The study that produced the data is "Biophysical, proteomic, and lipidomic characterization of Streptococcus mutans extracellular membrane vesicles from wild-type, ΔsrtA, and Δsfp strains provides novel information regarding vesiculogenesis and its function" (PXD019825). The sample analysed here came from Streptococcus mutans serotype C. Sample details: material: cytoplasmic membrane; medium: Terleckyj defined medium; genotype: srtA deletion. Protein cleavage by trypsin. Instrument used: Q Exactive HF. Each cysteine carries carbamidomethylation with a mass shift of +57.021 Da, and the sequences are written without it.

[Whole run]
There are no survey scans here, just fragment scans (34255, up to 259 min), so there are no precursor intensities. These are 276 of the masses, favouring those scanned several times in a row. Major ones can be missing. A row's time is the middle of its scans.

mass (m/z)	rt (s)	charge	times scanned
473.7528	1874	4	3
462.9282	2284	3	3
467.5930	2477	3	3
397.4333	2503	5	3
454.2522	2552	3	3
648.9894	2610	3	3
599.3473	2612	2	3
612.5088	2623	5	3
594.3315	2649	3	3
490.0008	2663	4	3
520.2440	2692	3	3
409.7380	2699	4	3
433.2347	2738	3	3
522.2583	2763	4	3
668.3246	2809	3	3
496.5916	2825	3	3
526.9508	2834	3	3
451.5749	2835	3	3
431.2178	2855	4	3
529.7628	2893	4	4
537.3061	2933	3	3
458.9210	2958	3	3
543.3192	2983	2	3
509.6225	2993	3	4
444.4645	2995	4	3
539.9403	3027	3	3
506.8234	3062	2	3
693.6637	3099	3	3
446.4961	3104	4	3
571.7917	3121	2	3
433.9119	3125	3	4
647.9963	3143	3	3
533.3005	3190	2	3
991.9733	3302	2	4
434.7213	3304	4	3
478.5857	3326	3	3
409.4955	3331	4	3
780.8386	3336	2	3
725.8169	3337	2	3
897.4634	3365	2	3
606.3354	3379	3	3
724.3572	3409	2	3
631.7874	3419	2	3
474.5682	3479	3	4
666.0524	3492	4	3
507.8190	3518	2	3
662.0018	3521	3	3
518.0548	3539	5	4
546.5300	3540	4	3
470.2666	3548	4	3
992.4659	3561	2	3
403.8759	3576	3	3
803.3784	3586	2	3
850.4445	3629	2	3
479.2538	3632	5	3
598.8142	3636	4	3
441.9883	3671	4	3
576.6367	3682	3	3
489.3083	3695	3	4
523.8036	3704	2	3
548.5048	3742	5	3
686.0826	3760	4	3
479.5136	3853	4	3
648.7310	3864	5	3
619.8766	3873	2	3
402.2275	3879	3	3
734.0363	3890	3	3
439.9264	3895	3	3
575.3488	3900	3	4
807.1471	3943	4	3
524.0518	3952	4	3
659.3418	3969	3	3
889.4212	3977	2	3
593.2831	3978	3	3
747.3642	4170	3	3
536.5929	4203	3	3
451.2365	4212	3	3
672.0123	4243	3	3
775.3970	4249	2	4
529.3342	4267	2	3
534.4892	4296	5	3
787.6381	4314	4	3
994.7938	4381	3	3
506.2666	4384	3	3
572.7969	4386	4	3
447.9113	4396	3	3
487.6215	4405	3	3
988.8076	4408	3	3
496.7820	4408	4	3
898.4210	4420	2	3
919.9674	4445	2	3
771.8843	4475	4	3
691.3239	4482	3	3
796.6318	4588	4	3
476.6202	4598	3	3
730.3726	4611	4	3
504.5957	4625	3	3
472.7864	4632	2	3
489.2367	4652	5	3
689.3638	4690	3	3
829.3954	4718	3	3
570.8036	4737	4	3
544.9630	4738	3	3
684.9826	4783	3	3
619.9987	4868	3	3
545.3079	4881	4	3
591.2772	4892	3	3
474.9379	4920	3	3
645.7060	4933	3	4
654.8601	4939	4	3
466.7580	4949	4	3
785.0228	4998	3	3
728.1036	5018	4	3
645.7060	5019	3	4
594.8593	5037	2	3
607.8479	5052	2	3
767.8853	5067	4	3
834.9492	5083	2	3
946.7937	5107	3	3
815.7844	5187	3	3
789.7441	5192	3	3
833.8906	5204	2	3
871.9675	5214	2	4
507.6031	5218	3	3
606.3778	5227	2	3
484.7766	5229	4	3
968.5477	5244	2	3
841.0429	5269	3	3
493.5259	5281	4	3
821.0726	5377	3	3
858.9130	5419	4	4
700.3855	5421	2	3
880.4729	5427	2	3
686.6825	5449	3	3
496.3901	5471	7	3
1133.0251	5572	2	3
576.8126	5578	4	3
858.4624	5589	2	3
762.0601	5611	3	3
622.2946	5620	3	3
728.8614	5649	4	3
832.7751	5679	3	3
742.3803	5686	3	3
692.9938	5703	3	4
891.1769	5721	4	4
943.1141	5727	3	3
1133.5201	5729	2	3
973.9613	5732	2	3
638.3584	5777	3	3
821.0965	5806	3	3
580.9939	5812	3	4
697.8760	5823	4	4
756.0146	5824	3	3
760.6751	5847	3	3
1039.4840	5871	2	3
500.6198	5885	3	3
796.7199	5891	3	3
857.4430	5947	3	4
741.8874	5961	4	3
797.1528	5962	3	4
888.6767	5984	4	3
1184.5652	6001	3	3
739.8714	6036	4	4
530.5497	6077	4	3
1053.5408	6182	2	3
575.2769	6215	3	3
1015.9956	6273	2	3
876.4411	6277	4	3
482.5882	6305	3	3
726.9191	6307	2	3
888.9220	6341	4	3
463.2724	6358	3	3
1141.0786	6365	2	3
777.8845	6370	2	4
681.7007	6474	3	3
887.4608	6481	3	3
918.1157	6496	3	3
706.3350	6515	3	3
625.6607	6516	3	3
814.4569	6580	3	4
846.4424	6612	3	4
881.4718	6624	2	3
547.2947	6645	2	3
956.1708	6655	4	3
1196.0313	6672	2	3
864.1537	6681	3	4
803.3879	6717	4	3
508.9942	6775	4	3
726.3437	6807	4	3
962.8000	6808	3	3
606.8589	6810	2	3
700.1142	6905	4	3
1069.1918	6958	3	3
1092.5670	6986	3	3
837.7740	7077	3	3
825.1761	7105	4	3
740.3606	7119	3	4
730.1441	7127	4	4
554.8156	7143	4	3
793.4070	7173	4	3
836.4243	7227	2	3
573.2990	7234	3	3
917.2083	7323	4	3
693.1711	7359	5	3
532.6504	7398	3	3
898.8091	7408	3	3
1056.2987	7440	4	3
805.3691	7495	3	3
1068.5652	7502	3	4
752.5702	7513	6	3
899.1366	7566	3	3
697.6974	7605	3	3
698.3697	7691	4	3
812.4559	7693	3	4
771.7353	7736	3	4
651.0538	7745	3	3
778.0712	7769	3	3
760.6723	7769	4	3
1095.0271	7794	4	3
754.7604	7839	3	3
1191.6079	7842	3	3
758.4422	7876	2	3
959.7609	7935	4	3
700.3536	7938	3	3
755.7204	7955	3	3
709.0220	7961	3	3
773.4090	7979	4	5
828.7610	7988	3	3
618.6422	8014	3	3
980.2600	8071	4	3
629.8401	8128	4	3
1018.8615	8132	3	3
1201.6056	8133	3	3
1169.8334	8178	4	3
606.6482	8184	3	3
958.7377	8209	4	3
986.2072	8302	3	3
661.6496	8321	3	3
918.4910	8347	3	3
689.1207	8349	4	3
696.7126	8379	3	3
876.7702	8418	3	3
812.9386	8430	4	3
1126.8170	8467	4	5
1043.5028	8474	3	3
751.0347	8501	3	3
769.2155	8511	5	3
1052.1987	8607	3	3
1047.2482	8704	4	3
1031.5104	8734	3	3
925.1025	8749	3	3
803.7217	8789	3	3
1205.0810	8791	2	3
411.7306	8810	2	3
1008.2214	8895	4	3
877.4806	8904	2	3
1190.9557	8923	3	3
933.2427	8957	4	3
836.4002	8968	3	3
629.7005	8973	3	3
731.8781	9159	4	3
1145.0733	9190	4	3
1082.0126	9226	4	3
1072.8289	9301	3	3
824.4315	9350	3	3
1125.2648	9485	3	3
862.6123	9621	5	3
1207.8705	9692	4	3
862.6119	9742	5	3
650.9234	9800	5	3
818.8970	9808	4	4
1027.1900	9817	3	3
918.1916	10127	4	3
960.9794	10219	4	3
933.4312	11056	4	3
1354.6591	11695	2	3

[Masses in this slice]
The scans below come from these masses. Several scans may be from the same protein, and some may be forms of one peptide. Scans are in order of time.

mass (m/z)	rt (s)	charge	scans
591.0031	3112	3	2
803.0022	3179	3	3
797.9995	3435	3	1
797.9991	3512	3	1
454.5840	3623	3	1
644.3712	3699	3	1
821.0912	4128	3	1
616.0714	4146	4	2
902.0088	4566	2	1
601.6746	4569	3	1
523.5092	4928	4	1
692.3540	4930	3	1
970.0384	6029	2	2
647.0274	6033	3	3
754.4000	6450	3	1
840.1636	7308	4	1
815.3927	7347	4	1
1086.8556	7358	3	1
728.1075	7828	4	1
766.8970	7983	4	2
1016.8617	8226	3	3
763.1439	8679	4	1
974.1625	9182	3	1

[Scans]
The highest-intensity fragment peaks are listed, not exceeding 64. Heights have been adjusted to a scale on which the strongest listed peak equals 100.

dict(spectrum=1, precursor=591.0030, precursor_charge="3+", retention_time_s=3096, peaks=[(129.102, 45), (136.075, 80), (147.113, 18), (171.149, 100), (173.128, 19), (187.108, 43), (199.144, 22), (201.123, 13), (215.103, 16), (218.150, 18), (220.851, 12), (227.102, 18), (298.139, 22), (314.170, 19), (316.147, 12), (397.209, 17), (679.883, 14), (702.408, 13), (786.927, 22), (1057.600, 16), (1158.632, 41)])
Ions assigned:
147.11	y1 +K
218.15	y2 +A
702.41	y6
1057.60	y9 +NQL
1158.63	y10 +T
679.88	y12++ +TV
786.93	y14++ +DV
199.14	b2 +VV
314.17	b3 +D
129.10	y1-H2O
201.12	y2-NH3
171.15	a2
187.11	internal VD-CO
215.10	internal VD
298.14	internal DVT-H2O
316.15	internal DVT
Assignment: VVDVTVTNQLKQEVAK
Posterior probability: 99%

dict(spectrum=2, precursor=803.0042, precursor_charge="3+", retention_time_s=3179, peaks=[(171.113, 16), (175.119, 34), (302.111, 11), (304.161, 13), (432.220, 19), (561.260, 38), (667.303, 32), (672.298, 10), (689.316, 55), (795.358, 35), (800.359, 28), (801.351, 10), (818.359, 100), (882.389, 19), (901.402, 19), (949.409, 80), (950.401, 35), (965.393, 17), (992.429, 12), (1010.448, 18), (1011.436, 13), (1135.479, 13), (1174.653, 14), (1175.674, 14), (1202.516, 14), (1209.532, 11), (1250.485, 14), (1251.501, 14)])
Ions assigned:
175.12	y1 +R
304.16	y2 +E
432.22	y3 +Q
561.26	y4 +E
689.32	y5 +Q
818.36	y6 +E
949.41	y7 +M
1135.48	y8 +W
171.11	b2 +IG
667.30	b6
795.36	b8 +GA
882.39	b9 +S
1010.45	b10 +Q
672.30	y5-NH3
800.36	y6-H2O
992.43	b10-H2O
302.11	internal DW
Assignment: IGETHEGASQM(ox)DWMEQEQER
Posterior probability: 99%

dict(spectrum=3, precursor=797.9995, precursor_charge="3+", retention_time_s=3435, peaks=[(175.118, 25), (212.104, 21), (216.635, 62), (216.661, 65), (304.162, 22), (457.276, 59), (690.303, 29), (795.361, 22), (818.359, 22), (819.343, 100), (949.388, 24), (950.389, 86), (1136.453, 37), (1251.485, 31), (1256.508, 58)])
Compared with scan 2, the neutral mass is about 15.01 Da lighter. The peaks in common include scan 2's b8, y1 and y2.
Ions assigned:
175.12	y1 +R
304.16	y2 +E
690.30	y5 +QEQ(deam)
819.34	y6 +E
950.39	y7 +M
1136.45	y8 +W
1251.49	y9 +D
795.36	b8
1256.51	b12
Assignment: IGETHEGASQMDWMEQEQ(deam)ER
Posterior probability: 60%
Other possibilities: IGETHEGASQMDWMEQ(deam)EQER, probability 30%
The site of the modification is ambiguous.

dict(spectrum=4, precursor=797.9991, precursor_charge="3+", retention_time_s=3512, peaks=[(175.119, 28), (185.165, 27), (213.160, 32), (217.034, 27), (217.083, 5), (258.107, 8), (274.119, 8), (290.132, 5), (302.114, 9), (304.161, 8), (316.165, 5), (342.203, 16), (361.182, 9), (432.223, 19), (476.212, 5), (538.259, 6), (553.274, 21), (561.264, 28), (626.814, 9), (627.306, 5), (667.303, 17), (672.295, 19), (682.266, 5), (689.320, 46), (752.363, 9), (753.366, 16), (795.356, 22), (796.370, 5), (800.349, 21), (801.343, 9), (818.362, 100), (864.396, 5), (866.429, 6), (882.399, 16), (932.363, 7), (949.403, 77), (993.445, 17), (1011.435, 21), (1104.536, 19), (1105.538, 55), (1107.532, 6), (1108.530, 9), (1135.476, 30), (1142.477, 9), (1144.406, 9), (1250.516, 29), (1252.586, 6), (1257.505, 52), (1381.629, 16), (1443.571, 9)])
Compared with scan 2, the neutral mass is about 15.02 Da lighter. The peaks in common include that scan's y1, y2, y3, y4, y5, y6, y7 and y8.
Ions assigned:
175.12	y1 +R
304.16	y2 +E
432.22	y3 +Q
561.26	y4 +E
689.32	y5 +Q
818.36	y6 +E
949.40	y7 +M
1135.48	y8 +W
1250.52	y9 +D
538.26	b5
667.30	b6 +E
795.36	b8 +GA
882.40	b9 +S
1011.44	b10 +Q(deam)
1142.48	b11 +M
1257.51	b12 +D
1443.57	b13 +W
672.30	y5-NH3
800.35	y6-H2O
801.34	y6-NH3
932.36	y7-NH3
682.27	y10-H2O++
864.40	b9-H2O
217.08	internal SQ(deam)
258.11	internal EQ
274.12	internal DW-CO
302.11	internal DW
Assignment: IGETHEGASQ(deam)MDWMEQEQER
Posterior probability: 99%

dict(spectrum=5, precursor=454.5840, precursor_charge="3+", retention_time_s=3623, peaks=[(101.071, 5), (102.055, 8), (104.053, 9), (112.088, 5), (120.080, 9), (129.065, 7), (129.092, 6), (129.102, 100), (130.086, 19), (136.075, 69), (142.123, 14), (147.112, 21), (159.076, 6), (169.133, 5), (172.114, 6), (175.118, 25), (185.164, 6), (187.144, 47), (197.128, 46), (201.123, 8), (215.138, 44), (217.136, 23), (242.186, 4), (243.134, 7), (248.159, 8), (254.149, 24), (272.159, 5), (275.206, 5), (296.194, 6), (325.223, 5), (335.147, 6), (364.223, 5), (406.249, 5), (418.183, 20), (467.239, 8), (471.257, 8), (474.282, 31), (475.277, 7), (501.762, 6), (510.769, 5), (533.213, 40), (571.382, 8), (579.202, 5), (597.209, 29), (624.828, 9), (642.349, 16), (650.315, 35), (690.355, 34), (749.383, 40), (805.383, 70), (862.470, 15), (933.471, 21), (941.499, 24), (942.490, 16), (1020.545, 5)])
Ions assigned:
147.11	y1 +K
275.21	y2 +K
406.25	y3 +M
650.32	y5 +DE
749.38	y6 +V
862.47	y7 +L
1020.55	y9 +GT
510.77	y9++
243.13	b2 +EI
129.10	y1-H2O
130.09	y1-NH3
501.76	y9-H2O++
102.06	a1
215.14	a2
254.15	internal GTL-H2O
272.16	internal GTL
104.05	imm(M)
Assignment: EIVGTLVDEMKK
Posterior probability: 99%

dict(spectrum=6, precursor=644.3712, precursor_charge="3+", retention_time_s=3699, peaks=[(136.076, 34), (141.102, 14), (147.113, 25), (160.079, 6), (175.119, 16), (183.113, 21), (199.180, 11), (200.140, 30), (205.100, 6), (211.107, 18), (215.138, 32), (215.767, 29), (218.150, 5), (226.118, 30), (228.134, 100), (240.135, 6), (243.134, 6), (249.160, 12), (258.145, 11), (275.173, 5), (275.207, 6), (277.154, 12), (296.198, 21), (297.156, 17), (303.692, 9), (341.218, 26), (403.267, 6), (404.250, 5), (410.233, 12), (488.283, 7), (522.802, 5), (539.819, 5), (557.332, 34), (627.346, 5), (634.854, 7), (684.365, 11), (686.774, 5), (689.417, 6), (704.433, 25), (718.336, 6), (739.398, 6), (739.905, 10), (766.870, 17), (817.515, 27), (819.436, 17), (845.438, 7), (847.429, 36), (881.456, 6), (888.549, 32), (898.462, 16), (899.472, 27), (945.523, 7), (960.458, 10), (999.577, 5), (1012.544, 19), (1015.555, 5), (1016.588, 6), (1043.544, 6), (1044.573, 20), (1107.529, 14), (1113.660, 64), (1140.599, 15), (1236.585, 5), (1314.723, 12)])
Ions assigned:
147.11	y1 +K
275.21	y2 +K
403.27	y3 +Q
704.43	y6 +TTV
817.52	y7 +L
888.55	y8 +A
1113.66	y10 +PQ
557.33	y10++
1314.72	y12 +SN
739.40	y13++ +Y
228.13	b2 +IN
341.22	b3 +I
1043.54	b9
999.58	y9-NH3
211.11	b2-NH3
898.46	b8-NH3
200.14	a2
1015.56	a9
215.14	internal LT
226.12	internal PQ
249.16	internal LY-CO
277.15	internal LY
297.16	internal PQA
136.08	imm(Y)
739.91	y13++ isotope
Assignment: INILYSNPQALTTVQKK
Posterior probability: 99%

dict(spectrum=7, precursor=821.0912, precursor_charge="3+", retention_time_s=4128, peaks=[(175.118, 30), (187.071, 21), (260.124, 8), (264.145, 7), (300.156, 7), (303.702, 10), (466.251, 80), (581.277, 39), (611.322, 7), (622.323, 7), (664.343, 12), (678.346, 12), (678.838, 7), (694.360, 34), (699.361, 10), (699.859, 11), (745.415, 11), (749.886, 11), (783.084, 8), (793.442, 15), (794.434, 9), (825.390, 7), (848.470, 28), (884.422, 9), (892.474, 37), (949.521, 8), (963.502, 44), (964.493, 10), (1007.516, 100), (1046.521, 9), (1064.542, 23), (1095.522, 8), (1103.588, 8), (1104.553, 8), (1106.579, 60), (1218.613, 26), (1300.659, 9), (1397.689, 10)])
Ions assigned:
175.12	y1 +R
745.42	y6
892.47	y7 +F
1007.52	y8 +D
1106.58	y9 +V
622.32	y10++ +H
1300.66	y11 +G
699.36	y12++ +P
749.89	y13++ +T
848.47	b7
963.50	b8 +D
1064.54	b9 +T
1218.61	b11 +PG
678.35	b12++ +H
1046.52	b9-H2O
699.86	y12++ isotope
Assignment: DHRVNIIDTPGHVDFTIEVQR
Posterior probability: 99%

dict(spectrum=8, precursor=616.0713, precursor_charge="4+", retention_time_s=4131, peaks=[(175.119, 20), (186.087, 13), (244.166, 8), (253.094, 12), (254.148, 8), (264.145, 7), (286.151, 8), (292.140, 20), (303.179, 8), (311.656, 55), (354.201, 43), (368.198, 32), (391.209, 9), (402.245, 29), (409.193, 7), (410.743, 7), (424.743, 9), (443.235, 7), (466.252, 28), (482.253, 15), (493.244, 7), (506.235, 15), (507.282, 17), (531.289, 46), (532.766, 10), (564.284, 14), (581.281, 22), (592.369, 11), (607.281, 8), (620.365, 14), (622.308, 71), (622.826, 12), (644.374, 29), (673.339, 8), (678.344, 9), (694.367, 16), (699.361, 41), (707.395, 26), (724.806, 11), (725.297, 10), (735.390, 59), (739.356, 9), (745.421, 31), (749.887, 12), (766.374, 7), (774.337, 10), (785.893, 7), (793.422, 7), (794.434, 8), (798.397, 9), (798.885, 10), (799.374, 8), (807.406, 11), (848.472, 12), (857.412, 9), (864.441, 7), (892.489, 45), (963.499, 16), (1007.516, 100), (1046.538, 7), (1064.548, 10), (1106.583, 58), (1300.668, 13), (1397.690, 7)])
The same neutral mass as scan 7, in a different charge state and at about the same time. The peaks in common include scan 7's y1, y6, y7, y8, y9, y11, y12++ and y13++.
Ions assigned:
175.12	y1 +R
303.18	y2 +Q
402.25	y3 +V
531.29	y4 +E
644.37	y5 +I
745.42	y6 +T
892.49	y7 +F
1007.52	y8 +D
1106.58	y9 +V
1300.67	y11 +GH
699.36	y12++ +P
749.89	y13++ +T
807.41	y14++ +D
253.09	b2 +DH
409.19	b3 +R
622.31	b5 +VN
311.66	b5++
735.39	b6 +I
368.20	b6++
848.47	b7 +I
424.74	b7++
963.50	b8 +D
482.25	b8++
1064.55	b9 +T
678.34	b12++ +PGH
286.15	y2-NH3
798.40	y14-H2O++
798.89	y14-NH3++
1046.54	b9-H2O
707.40	a6
292.14	internal PGH
391.21	internal PGHV
506.24	internal PGHVD
507.28	internal HRVN
Assignment: DHRVNIIDTPGHVDFTIEVQR
Posterior probability: 99%

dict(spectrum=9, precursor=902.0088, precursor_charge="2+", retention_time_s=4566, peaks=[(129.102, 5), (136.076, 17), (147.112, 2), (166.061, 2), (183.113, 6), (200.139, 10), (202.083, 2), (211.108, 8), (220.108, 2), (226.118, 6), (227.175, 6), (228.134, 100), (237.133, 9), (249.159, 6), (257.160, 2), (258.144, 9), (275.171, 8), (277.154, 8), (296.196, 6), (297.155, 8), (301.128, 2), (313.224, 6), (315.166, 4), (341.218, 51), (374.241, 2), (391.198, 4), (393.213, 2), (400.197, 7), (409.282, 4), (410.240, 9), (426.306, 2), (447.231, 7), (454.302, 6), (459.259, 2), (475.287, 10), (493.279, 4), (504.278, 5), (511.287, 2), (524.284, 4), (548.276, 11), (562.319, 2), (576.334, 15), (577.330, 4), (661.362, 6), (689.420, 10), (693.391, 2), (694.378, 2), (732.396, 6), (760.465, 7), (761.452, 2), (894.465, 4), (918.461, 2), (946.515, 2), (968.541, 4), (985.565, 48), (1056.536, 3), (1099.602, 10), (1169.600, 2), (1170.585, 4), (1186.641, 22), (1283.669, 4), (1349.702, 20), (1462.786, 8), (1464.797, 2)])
Relative to scan 6, the neutral mass is about 128.09 Da lighter. The peaks in common include that scan's b2, b3 and y1. Shifted by that mass: that scan's y3 to 275.17 (y2 here), y6 to 576.33 (y5 here), y7 to 689.42 (y6 here), y10 to 985.57 (y9 here), y12 to 1186.64 (y11 here).
Ions assigned:
147.11	y1 +K
275.17	y2 +Q
374.24	y3 +V
475.29	y4 +T
576.33	y5 +T
689.42	y6 +L
985.57	y9 +PQA
1099.60	y10 +N
1186.64	y11 +S
1349.70	y12 +Y
1462.79	y13 +L
228.13	b2 +IN
341.22	b3 +I
454.30	b4 +L
129.10	y1-H2O
257.16	y2-H2O
258.14	y2-NH3
968.54	y9-NH3
211.11	b2-NH3
200.14	a2
313.22	a3
426.31	a4
202.08	internal SN
226.12	internal PQ
227.18	internal IL
249.16	internal LY-CO
277.15	internal LY
297.16	internal PQA
410.24	internal PQAL
504.28	internal NILY
511.29	internal PQALT
136.08	imm(Y)
Assignment: INILYSNPQALTTVQK
Posterior probability: 90%
Apparently also in the isolation window: VHYYHADSGELQVNRFEADKDGNWYYLDSNGEALTGSQR/5 at m/z 901.82, with b2 237.13, b3 400.20, y4 447.23, y5 548.28, y6 661.36, y7 732.40, y9 918.46

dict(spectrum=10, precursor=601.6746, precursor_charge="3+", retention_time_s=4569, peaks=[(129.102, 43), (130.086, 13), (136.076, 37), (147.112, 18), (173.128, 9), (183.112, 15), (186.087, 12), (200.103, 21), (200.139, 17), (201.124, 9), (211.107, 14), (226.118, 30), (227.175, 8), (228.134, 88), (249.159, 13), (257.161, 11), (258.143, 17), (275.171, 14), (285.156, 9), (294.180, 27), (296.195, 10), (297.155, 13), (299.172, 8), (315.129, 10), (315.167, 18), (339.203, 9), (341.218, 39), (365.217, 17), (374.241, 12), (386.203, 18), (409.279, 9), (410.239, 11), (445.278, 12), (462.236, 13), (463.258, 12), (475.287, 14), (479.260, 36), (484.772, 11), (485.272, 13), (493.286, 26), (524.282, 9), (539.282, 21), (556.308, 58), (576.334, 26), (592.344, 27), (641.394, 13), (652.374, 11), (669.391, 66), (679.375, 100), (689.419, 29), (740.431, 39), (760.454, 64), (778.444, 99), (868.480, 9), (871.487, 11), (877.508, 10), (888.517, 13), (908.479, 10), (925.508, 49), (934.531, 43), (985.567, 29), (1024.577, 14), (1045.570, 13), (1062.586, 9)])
Same neutral mass as scan 9, at another charge and at about the same time. Shared peaks include scan 9's b3, y1, y2, y3, y4, y5, y6 and y9.
Ions assigned:
147.11	y1 +K
275.17	y2 +Q
374.24	y3 +V
475.29	y4 +T
576.33	y5 +T
689.42	y6 +L
760.45	y7 +A
888.52	y8 +Q
985.57	y9 +P
493.29	y9++
228.13	b2 +IN
341.22	b3 +I
129.10	y1-H2O
130.09	y1-NH3
257.16	y2-H2O
258.14	y2-NH3
871.49	y8-NH3
484.77	y9-NH3++
211.11	b2-NH3
200.14	a2
297.16	internal PQA
410.24	internal PQAL
136.08	imm(Y)
485.27	y9-NH3++ isotope
Assignment: INILYSNPQALTTVQK
Posterior probability: 99%
Apparently also in the isolation window: KLDAQIAQGVVSINAFK/3 at m/z 601.34, with y2 294.18, y3 365.22, y4 479.26, b5 556.31, y5 592.34, b6 669.39, y6 679.38, b7 740.43, y7 778.44, y8 877.51, b9 925.51, y9 934.53, b10 1024.58, y10 1062.59

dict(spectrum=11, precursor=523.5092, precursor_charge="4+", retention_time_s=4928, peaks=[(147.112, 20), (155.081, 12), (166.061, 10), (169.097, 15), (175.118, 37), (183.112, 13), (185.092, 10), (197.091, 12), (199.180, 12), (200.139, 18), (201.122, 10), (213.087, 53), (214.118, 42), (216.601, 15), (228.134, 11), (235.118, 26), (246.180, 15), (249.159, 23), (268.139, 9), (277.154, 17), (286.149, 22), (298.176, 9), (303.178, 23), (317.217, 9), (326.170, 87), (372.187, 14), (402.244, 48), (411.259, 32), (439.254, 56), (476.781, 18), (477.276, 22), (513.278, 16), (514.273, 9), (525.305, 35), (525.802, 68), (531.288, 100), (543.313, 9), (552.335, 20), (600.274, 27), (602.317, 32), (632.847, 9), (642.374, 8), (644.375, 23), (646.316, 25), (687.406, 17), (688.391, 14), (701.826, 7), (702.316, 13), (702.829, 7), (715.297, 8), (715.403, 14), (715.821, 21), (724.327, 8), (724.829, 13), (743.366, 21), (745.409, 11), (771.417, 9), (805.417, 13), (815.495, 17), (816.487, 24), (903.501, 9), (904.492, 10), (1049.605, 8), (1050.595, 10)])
Ions assigned:
175.12	y1 +R
303.18	y2 +Q
402.24	y3 +V
531.29	y4 +E
644.38	y5 +I
745.41	y6 +T
214.12	b2 +VN
600.27	b11++
724.33	b13++ +FT
286.15	y2-NH3
513.28	y4-H2O
197.09	b2-NH3
715.82	b13-NH3++
724.83	b13++ isotope
Assignment: VNIIDTPGHVDFTIEVQR and a calcium ion in place of two protons (+37.947 Da), position not fixed by the fragments
Posterior probability: 40%

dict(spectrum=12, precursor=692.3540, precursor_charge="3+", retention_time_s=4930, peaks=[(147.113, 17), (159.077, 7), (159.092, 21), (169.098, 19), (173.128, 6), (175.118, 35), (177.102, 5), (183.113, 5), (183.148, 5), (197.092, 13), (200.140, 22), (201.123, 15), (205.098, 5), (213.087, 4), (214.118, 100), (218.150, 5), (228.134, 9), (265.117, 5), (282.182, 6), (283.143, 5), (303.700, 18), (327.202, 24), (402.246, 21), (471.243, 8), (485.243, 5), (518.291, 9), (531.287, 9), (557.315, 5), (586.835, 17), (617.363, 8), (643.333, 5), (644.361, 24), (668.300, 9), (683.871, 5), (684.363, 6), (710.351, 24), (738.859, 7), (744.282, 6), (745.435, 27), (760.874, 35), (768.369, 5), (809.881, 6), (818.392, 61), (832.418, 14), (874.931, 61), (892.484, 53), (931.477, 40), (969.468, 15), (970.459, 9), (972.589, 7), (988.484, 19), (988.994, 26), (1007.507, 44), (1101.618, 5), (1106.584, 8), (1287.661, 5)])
Ions assigned: -
Assignment: unidentified

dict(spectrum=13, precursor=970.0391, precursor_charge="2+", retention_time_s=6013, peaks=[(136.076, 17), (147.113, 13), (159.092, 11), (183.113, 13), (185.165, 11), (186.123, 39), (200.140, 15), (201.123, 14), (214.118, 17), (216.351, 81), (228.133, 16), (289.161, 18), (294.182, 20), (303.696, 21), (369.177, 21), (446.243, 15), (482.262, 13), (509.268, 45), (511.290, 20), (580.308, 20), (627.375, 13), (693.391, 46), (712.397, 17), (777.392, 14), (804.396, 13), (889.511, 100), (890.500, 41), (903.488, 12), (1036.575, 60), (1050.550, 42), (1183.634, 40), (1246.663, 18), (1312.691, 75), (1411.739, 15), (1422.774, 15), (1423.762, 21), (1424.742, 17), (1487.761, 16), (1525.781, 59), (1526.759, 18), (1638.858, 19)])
Ions assigned:
147.11	y1 +K
294.18	y2 +F
509.27	y5 +GSA
580.31	y6 +A
693.39	y7 +L
889.51	y9 +PV
1036.58	y10 +F
1183.63	y11 +F
1312.69	y12 +E
1411.74	y13 +V
1525.78	y14 +N
1638.86	y15 +I
200.14	b2 +KA
627.38	b6
903.49	b8 +EF
1050.55	b9 +F
1246.66	b11 +PV
183.11	b2-NH3
511.29	b5-NH3
186.12	internal NV-CO
214.12	internal NV
228.13	internal IN
Assignment: KATINVEFFPVLAGSAFK
Posterior probability: 99%

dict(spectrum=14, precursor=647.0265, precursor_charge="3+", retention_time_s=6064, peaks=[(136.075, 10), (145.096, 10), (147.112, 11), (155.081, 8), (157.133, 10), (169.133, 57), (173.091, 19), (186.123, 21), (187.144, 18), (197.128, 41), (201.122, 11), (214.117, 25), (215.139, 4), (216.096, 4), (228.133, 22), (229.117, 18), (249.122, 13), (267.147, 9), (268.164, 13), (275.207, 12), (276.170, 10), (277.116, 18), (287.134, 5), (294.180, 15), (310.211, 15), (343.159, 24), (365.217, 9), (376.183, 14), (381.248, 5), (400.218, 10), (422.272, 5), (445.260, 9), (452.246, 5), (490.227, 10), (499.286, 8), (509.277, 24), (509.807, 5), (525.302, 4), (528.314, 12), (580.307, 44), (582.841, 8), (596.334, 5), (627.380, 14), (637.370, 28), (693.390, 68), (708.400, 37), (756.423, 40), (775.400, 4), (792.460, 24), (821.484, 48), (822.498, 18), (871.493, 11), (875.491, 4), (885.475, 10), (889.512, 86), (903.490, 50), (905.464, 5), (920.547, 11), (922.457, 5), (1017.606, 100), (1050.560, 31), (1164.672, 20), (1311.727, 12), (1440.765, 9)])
The same neutral mass as scan 13, at another charge. Shared peaks include that scan's b6, b8, b9, y1, y2, y6, y7 and y9.
Ions assigned:
147.11	y1 +K
294.18	y2 +F
365.22	y3 +A
452.25	y4 +S
580.31	y6 +AG
693.39	y7 +L
792.46	y8 +V
889.51	y9 +P
445.26	y9++
528.31	b5
627.38	b6 +V
756.42	b7 +E
903.49	b8 +F
1050.56	b9 +F
276.17	y2-H2O
871.49	y9-H2O
885.48	b8-H2O
875.49	a8
216.10	internal AGS
287.13	internal AGSA
310.21	internal PVL
343.16	internal NVE
376.18	internal VEF
381.25	internal PVLA
400.22	internal ATIN
490.23	internal NVEF
525.30	internal PVLAGS
Assignment: KATINVEFFPVLAGSAFK
Posterior probability: 99%

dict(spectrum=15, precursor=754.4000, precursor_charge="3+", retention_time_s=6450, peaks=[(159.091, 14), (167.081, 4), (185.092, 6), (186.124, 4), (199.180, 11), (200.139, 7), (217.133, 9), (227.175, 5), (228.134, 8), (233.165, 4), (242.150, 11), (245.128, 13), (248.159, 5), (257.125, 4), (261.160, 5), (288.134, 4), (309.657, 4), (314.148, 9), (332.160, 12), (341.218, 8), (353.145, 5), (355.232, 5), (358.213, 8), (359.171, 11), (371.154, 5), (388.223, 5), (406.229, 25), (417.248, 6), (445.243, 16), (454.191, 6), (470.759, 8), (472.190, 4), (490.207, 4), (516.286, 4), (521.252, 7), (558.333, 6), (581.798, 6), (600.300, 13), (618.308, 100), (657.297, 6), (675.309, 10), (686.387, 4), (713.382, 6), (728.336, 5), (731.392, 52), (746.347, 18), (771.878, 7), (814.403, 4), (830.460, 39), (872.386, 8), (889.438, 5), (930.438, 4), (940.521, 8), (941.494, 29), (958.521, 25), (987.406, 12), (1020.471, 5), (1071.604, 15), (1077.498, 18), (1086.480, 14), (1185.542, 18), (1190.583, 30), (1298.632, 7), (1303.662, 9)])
Ions assigned:
248.16	y2 +TK
406.23	y4 +GT
521.25	y5 +D
618.31	y6 +P
309.66	y6++
731.39	y7 +L
830.46	y8 +V
958.52	y9 +Q
1071.60	y10 +I
186.12	b2 +GK
388.22	y4-H2O
600.30	y6-H2O
713.38	y7-H2O
941.49	y9-NH3
470.76	y9-H2O++
657.30	b6-NH3
728.34	b7-NH3
167.08	internal PS-H2O
185.09	internal PS
199.18	internal LI-CO
200.14	internal QV-CO
227.18	internal LI
228.13	internal QV
233.17	internal FL-CO
242.15	internal IQ
261.16	internal FL
288.13	internal TW
314.15	internal PSF-H2O
332.16	internal PSF
341.22	internal IQV
355.23	internal LIQ
359.17	internal TWA
371.15	internal PDGT
445.24	internal PSFL
686.39	internal PSFLIQ
159.09	imm(W)
Assignment: GKNSTWAPSFLIQVLPDGTTK via the M+1 peak
Posterior probability: 90%

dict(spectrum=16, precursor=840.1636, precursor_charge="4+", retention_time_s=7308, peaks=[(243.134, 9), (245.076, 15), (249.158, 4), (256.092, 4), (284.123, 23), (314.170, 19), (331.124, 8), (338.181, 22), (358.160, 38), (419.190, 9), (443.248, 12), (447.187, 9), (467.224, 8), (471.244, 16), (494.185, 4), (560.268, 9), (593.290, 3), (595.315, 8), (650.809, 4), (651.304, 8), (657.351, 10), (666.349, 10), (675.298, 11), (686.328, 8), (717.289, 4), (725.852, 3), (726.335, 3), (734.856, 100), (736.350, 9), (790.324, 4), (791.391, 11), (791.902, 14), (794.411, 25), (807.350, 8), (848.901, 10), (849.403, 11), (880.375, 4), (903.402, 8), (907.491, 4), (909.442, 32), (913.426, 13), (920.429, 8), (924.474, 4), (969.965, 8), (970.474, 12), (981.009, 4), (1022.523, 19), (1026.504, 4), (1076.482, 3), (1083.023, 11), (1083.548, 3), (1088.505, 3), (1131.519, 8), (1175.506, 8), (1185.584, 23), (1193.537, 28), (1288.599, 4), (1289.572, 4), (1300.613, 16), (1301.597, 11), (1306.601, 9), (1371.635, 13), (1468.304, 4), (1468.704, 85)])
Ions assigned:
338.18	y2 +YR
467.22	y3 +E
595.32	y4 +K
666.35	y5 +A
794.41	y6 +Q
909.44	y7 +D
1022.52	y8 +L
1185.58	y9 +Y
593.29	y9++
1300.61	y10 +D
650.81	y10++
1371.64	y11 +A
686.33	y11++
1468.70	y12 +P
734.86	y12++
791.39	y13++ +I
848.90	y14++ +D
913.43	y15++ +E
969.97	y16++ +I
1026.50	y17++ +L
314.17	b3 +AEI
807.35	b7
920.43	b8 +L
1193.54	b11 +GTD
1306.60	b12 +I
725.85	y12-H2O++
726.34	y12-NH3++
560.27	b5-H2O
675.30	b6-NH3
790.32	b7-NH3
903.40	b8-NH3
1175.51	b11-H2O
1288.60	b12-H2O
1289.57	b12-NH3
243.13	internal EI
245.08	internal ED
284.12	internal PAD
331.12	internal TND
358.16	internal IED
443.25	internal TDIL
447.19	internal PADY
471.24	internal LIED
494.19	internal YTND
849.40	y14++ isotope
970.47	y16++ isotope
Assignment: AEIYTNDLGTDILIEDIPADYLDQAKEYR
Posterior probability: 99%

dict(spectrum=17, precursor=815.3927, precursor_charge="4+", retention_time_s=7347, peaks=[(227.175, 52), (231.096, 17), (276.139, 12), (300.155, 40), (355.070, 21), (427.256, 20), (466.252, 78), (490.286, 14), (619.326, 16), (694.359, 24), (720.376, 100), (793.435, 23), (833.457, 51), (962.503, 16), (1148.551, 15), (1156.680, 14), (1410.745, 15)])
Ions assigned:
490.29	y4
619.33	y5 +E
720.38	y6 +T
833.46	y7 +I
962.50	y8 +E
227.18	b2 +LI
427.26	b4 +EA
231.10	internal ET
300.16	internal EAV
Assignment: LIEAVAETDEDLM(ox)MKYLEGEEITETELK
Posterior probability: 45%
Other possibilities: LIEAVAETDEDLMM(ox)KYLEGEEITETELK, probability 45%
The site of the modification is ambiguous.

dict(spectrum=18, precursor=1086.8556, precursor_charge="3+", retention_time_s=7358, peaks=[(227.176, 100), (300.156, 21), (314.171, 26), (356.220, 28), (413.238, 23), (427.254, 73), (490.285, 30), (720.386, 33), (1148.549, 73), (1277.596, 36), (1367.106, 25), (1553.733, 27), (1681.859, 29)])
Ions assigned:
490.29	y4
720.39	y6 +TE
1148.55	y10
1277.60	y11 +E
1553.73	y13 +YL
1681.86	y14 +K
1367.11	y23++
227.18	b2 +LI
356.22	b3 +E
427.25	b4 +A
300.16	internal EAV
314.17	internal IEA
413.24	internal IEAV
Assignment: LIEAVAETDEDLM(ox)MKYLEGEEITETELK
Posterior probability: 55%
Other possibilities: LIEAVAETDEDLMM(ox)KYLEGEEITETELK, probability 35%
The site of the modification is ambiguous.

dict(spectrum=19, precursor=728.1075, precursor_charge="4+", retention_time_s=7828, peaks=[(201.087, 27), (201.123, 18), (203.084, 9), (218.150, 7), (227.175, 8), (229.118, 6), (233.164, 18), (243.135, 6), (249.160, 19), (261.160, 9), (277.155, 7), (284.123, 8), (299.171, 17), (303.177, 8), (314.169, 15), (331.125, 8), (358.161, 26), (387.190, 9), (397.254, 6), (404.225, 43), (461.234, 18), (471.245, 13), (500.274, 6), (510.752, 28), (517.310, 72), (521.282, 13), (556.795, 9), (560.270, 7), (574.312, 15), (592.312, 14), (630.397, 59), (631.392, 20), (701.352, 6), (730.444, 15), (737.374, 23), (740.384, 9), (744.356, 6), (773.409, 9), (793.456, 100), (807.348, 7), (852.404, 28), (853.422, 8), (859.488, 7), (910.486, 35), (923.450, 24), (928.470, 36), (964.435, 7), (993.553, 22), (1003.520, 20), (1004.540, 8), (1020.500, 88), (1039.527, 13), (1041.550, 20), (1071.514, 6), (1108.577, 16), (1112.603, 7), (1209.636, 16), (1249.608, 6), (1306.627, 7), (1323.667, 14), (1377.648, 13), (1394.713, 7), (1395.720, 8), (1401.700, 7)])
Relative to scan 16, this peptide measures about 448.22 Da lighter. Recurring here: that scan's b3, b7 and b12. Moved by the same mass, divided by the ion's charge: that scan's y8 to 574.31 (y5 here), y9 to 737.37 (y6 here), y10 to 852.40 (y7 here), y12 to 1020.50 (y9 here), y12++ to 510.75 (y9++ here).
Ions assigned:
218.15	y2 +AK
461.23	y4 +DQ
574.31	y5 +L
737.37	y6 +Y
852.40	y7 +D
923.45	y8 +A
1020.50	y9 +P
510.75	y9++
1377.65	y12 +EDI
201.09	b2 +AE
314.17	b3 +I
807.35	b7
1306.63	b12
201.12	y2-NH3
560.27	b5-H2O
1401.70	b13-H2O
284.12	internal PAD
331.13	internal TND
358.16	internal IED
471.25	internal LIED
Assignment: AEIYTNDLGTDILIEDIPADYLDQAK
Posterior probability: 90%

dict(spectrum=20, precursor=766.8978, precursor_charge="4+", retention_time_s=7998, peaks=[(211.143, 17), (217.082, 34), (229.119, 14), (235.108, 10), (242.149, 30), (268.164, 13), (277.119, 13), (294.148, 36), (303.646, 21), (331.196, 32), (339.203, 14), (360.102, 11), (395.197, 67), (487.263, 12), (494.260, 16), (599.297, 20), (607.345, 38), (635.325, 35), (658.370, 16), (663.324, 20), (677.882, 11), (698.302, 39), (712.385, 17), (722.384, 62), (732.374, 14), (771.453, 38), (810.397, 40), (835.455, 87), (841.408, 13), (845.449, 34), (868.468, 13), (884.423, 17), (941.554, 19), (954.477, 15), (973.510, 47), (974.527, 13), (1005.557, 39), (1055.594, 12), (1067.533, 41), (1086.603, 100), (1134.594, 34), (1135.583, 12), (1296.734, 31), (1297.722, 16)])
Ions assigned:
294.15	y2 +M(ox)K
395.20	y3 +T
494.26	y4 +V
607.35	y5 +L
722.38	y6 +D
835.46	y7 +I
1005.56	y9 +GI
1134.59	y10 +E
242.15	b2 +LQ
635.33	b6
732.37	b7 +P
845.45	b8 +I
973.51	b9 +Q
487.26	b9++
1086.60	b10 +L
1296.73	b12 +PI
277.12	y2-NH3
331.20	y3-CH4SO
658.37	y6-CH4SO
771.45	y7-CH4SO
211.14	internal PI
229.12	internal ID
268.16	internal PIG
339.20	internal PIQ
360.10	internal EDD
Assignment: LQANAHPIQLPIGAEDDFEGIIDLVTM(ox)K
Posterior probability: 99%

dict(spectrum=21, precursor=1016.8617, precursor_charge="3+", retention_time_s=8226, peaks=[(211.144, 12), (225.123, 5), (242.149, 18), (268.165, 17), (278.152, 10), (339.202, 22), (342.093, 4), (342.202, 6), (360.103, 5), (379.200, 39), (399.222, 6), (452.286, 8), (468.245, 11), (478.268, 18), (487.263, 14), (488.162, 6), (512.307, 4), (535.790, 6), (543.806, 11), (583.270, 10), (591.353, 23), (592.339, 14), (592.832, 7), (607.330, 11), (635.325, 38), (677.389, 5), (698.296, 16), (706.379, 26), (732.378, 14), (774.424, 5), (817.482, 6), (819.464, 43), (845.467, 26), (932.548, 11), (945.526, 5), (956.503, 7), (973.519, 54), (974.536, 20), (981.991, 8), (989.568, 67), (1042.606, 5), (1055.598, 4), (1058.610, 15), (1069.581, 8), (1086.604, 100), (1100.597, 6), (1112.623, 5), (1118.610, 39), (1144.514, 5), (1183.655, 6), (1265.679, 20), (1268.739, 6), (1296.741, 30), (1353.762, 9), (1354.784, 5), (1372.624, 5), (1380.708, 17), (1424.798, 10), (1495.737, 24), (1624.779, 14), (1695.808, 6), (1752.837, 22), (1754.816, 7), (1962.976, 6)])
Relative to scan 20, this peptide measures about 16.00 Da lighter. Recurring here: scan 20's b2, b6, b7, b8, b9, b9++, b10 and b12. Shifted by that mass: that scan's y2 to 278.15, y3 to 379.20, y4 to 478.27, y5 to 591.35, y6 to 706.38.
Ions assigned:
278.15	y2 +MK
379.20	y3 +T
478.27	y4 +V
591.35	y5 +L
706.38	y6 +D
819.46	y7 +I
932.55	y8 +I
989.57	y9 +G
1118.61	y10 +E
1265.68	y11 +F
1380.71	y12 +D
1495.74	y13 +D
1624.78	y14 +E
1695.81	y15 +A
1752.84	y16 +G
1962.98	y18 +PI
981.99	y18++
242.15	b2 +LQ
635.33	b6
732.38	b7 +P
845.47	b8 +I
973.52	b9 +Q
487.26	b9++
1086.60	b10 +L
543.81	b10++
1183.66	b11 +P
1296.74	b12 +I
1353.76	b13 +G
677.39	b13++
1424.80	b14 +A
1100.60	y10-H2O
225.12	b2-NH3
1069.58	b10-NH3
607.33	a6
945.53	a9
1058.61	a10
1268.74	a12
211.14	internal PI
268.17	internal PIG
339.20	internal PIQ
342.09	internal EDD-H2O
342.20	internal IID
360.10	internal EDD
399.22	internal GIID
452.29	internal PIQL
468.25	internal PIGAE
583.27	internal PIGAED
Assignment: LQANAHPIQLPIGAEDDFEGIIDLVTMK
Posterior probability: 99%

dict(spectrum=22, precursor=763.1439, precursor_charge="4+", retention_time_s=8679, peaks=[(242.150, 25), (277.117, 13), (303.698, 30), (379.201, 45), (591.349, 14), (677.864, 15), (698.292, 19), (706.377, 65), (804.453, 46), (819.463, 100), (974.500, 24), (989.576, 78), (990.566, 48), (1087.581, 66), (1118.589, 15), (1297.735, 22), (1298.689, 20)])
Against scan 21, this peptide measures about 0.98 Da heavier. The peaks in common include that scan's b2, y3, y5, y6, y7 and y9. Shifted by that mass: that scan's b9 to 974.50, b10 to 1087.58, b12 to 1297.74.
Ions assigned:
379.20	y3 +TMK
591.35	y5 +LV
706.38	y6 +D
819.46	y7 +I
989.58	y9 +GI
242.15	b2 +LQ
974.50	b9
1087.58	b10 +L
1297.74	b12 +PI
277.12	internal FE
Assignment: LQAN(deam)AHPIQLPIGAEDDFEGIIDLVTMK
Posterior probability: 50%
Other possibilities: LQANAHPIQ(deam)LPIGAEDDFEGIIDLVTMK, probability 30%
The site of the modification is ambiguous.

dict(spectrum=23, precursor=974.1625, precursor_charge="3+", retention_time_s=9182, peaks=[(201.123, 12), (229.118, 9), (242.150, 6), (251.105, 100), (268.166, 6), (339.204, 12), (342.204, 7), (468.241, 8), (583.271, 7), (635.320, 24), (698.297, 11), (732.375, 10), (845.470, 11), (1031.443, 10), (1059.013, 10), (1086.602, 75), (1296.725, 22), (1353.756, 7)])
Compared with scan 21, the neutral mass is about 128.10 Da lighter. The peaks in common include that scan's b2, b6, b7, b8, b10, b12 and b13. Shifted by that mass: scan 21's y3 to 251.11 (y2 here).
Ions assigned:
251.11	y2 +TM
242.15	b2 +LQ
635.32	b6
732.38	b7 +P
845.47	b8 +I
1086.60	b10 +QL
1296.73	b12 +PI
1353.76	b13 +G
1059.01	b20++
201.12	internal VT
229.12	internal ID
268.17	internal PIG
339.20	internal PIQ
468.24	internal PIGAE
583.27	internal PIGAED
Assignment: LQANAHPIQLPIGAEDDFEGIIDLVTM
Posterior probability: 90%

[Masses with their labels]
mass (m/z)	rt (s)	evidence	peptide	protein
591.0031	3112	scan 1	VVDVTVTNQLKQEVAK	PaaI family thioesterase (A0AAX1K4K6)
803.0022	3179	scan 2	IGETHEGASQM(ox)DWMEQEQER	fusA
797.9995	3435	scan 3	IGETHEGASQMDWMEQEQ(deam)ER (site uncertain)	fusA
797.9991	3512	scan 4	IGETHEGASQ(deam)MDWMEQEQER	fusA
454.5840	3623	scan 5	EIVGTLVDEMKK	gorA
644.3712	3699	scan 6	INILYSNPQALTTVQKK	ABC transporter permease (A0AAX1K451)
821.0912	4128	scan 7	DHRVNIIDTPGHVDFTIEVQR	fusA
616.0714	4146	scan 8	DHRVNIIDTPGHVDFTIEVQR	fusA
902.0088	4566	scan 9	INILYSNPQALTTVQK	ABC transporter permease (A0AAX1K451)
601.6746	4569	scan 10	INILYSNPQALTTVQK	ABC transporter permease (A0AAX1K451)
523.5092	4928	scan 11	VNIIDTPGHVDFTIEVQR and a calcium ion in place of two protons (+37.947 Da), position not fixed by the fragments (only a guess)	fusA, if the peptide is right
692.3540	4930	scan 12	unassigned	-
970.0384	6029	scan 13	KATINVEFFPVLAGSAFK	fusA
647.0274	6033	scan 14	KATINVEFFPVLAGSAFK	fusA
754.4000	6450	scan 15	GKNSTWAPSFLIQVLPDGTTK via the M+1 peak	ftf
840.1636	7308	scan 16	AEIYTNDLGTDILIEDIPADYLDQAKEYR	fusA
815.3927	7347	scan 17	LIEAVAETDEDLM(ox)MKYLEGEEITETELK (site uncertain)	fusA
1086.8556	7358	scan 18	LIEAVAETDEDLM(ox)MKYLEGEEITETELK (site uncertain)	fusA
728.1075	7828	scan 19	AEIYTNDLGTDILIEDIPADYLDQAK	fusA
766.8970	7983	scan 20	LQANAHPIQLPIGAEDDFEGIIDLVTM(ox)K	fusA
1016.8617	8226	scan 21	LQANAHPIQLPIGAEDDFEGIIDLVTMK	fusA
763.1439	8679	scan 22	LQAN(deam)AHPIQLPIGAEDDFEGIIDLVTMK (uncertain)	fusA, if the peptide is right
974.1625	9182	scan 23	LQANAHPIQLPIGAEDDFEGIIDLVTM	fusA

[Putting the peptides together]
- Scans 2, 3, 4, 7, 8, 13, 14, 16, 17, 18, 19, 20, 21 and 23: 8 peptides of Elongation factor G (fusA, Q8DVV4). These scans cover residues 40-59, 74-94, 155-211, 214-241 and 246-263 of its 693 residues. Scans 11 and 22 may belong here too.
- Scans 6, 9 and 10: 2 peptides of ABC transporter permease (IGS65_003030, A0AAX1K451). These scans cover residues 12-28 of its 535 residues.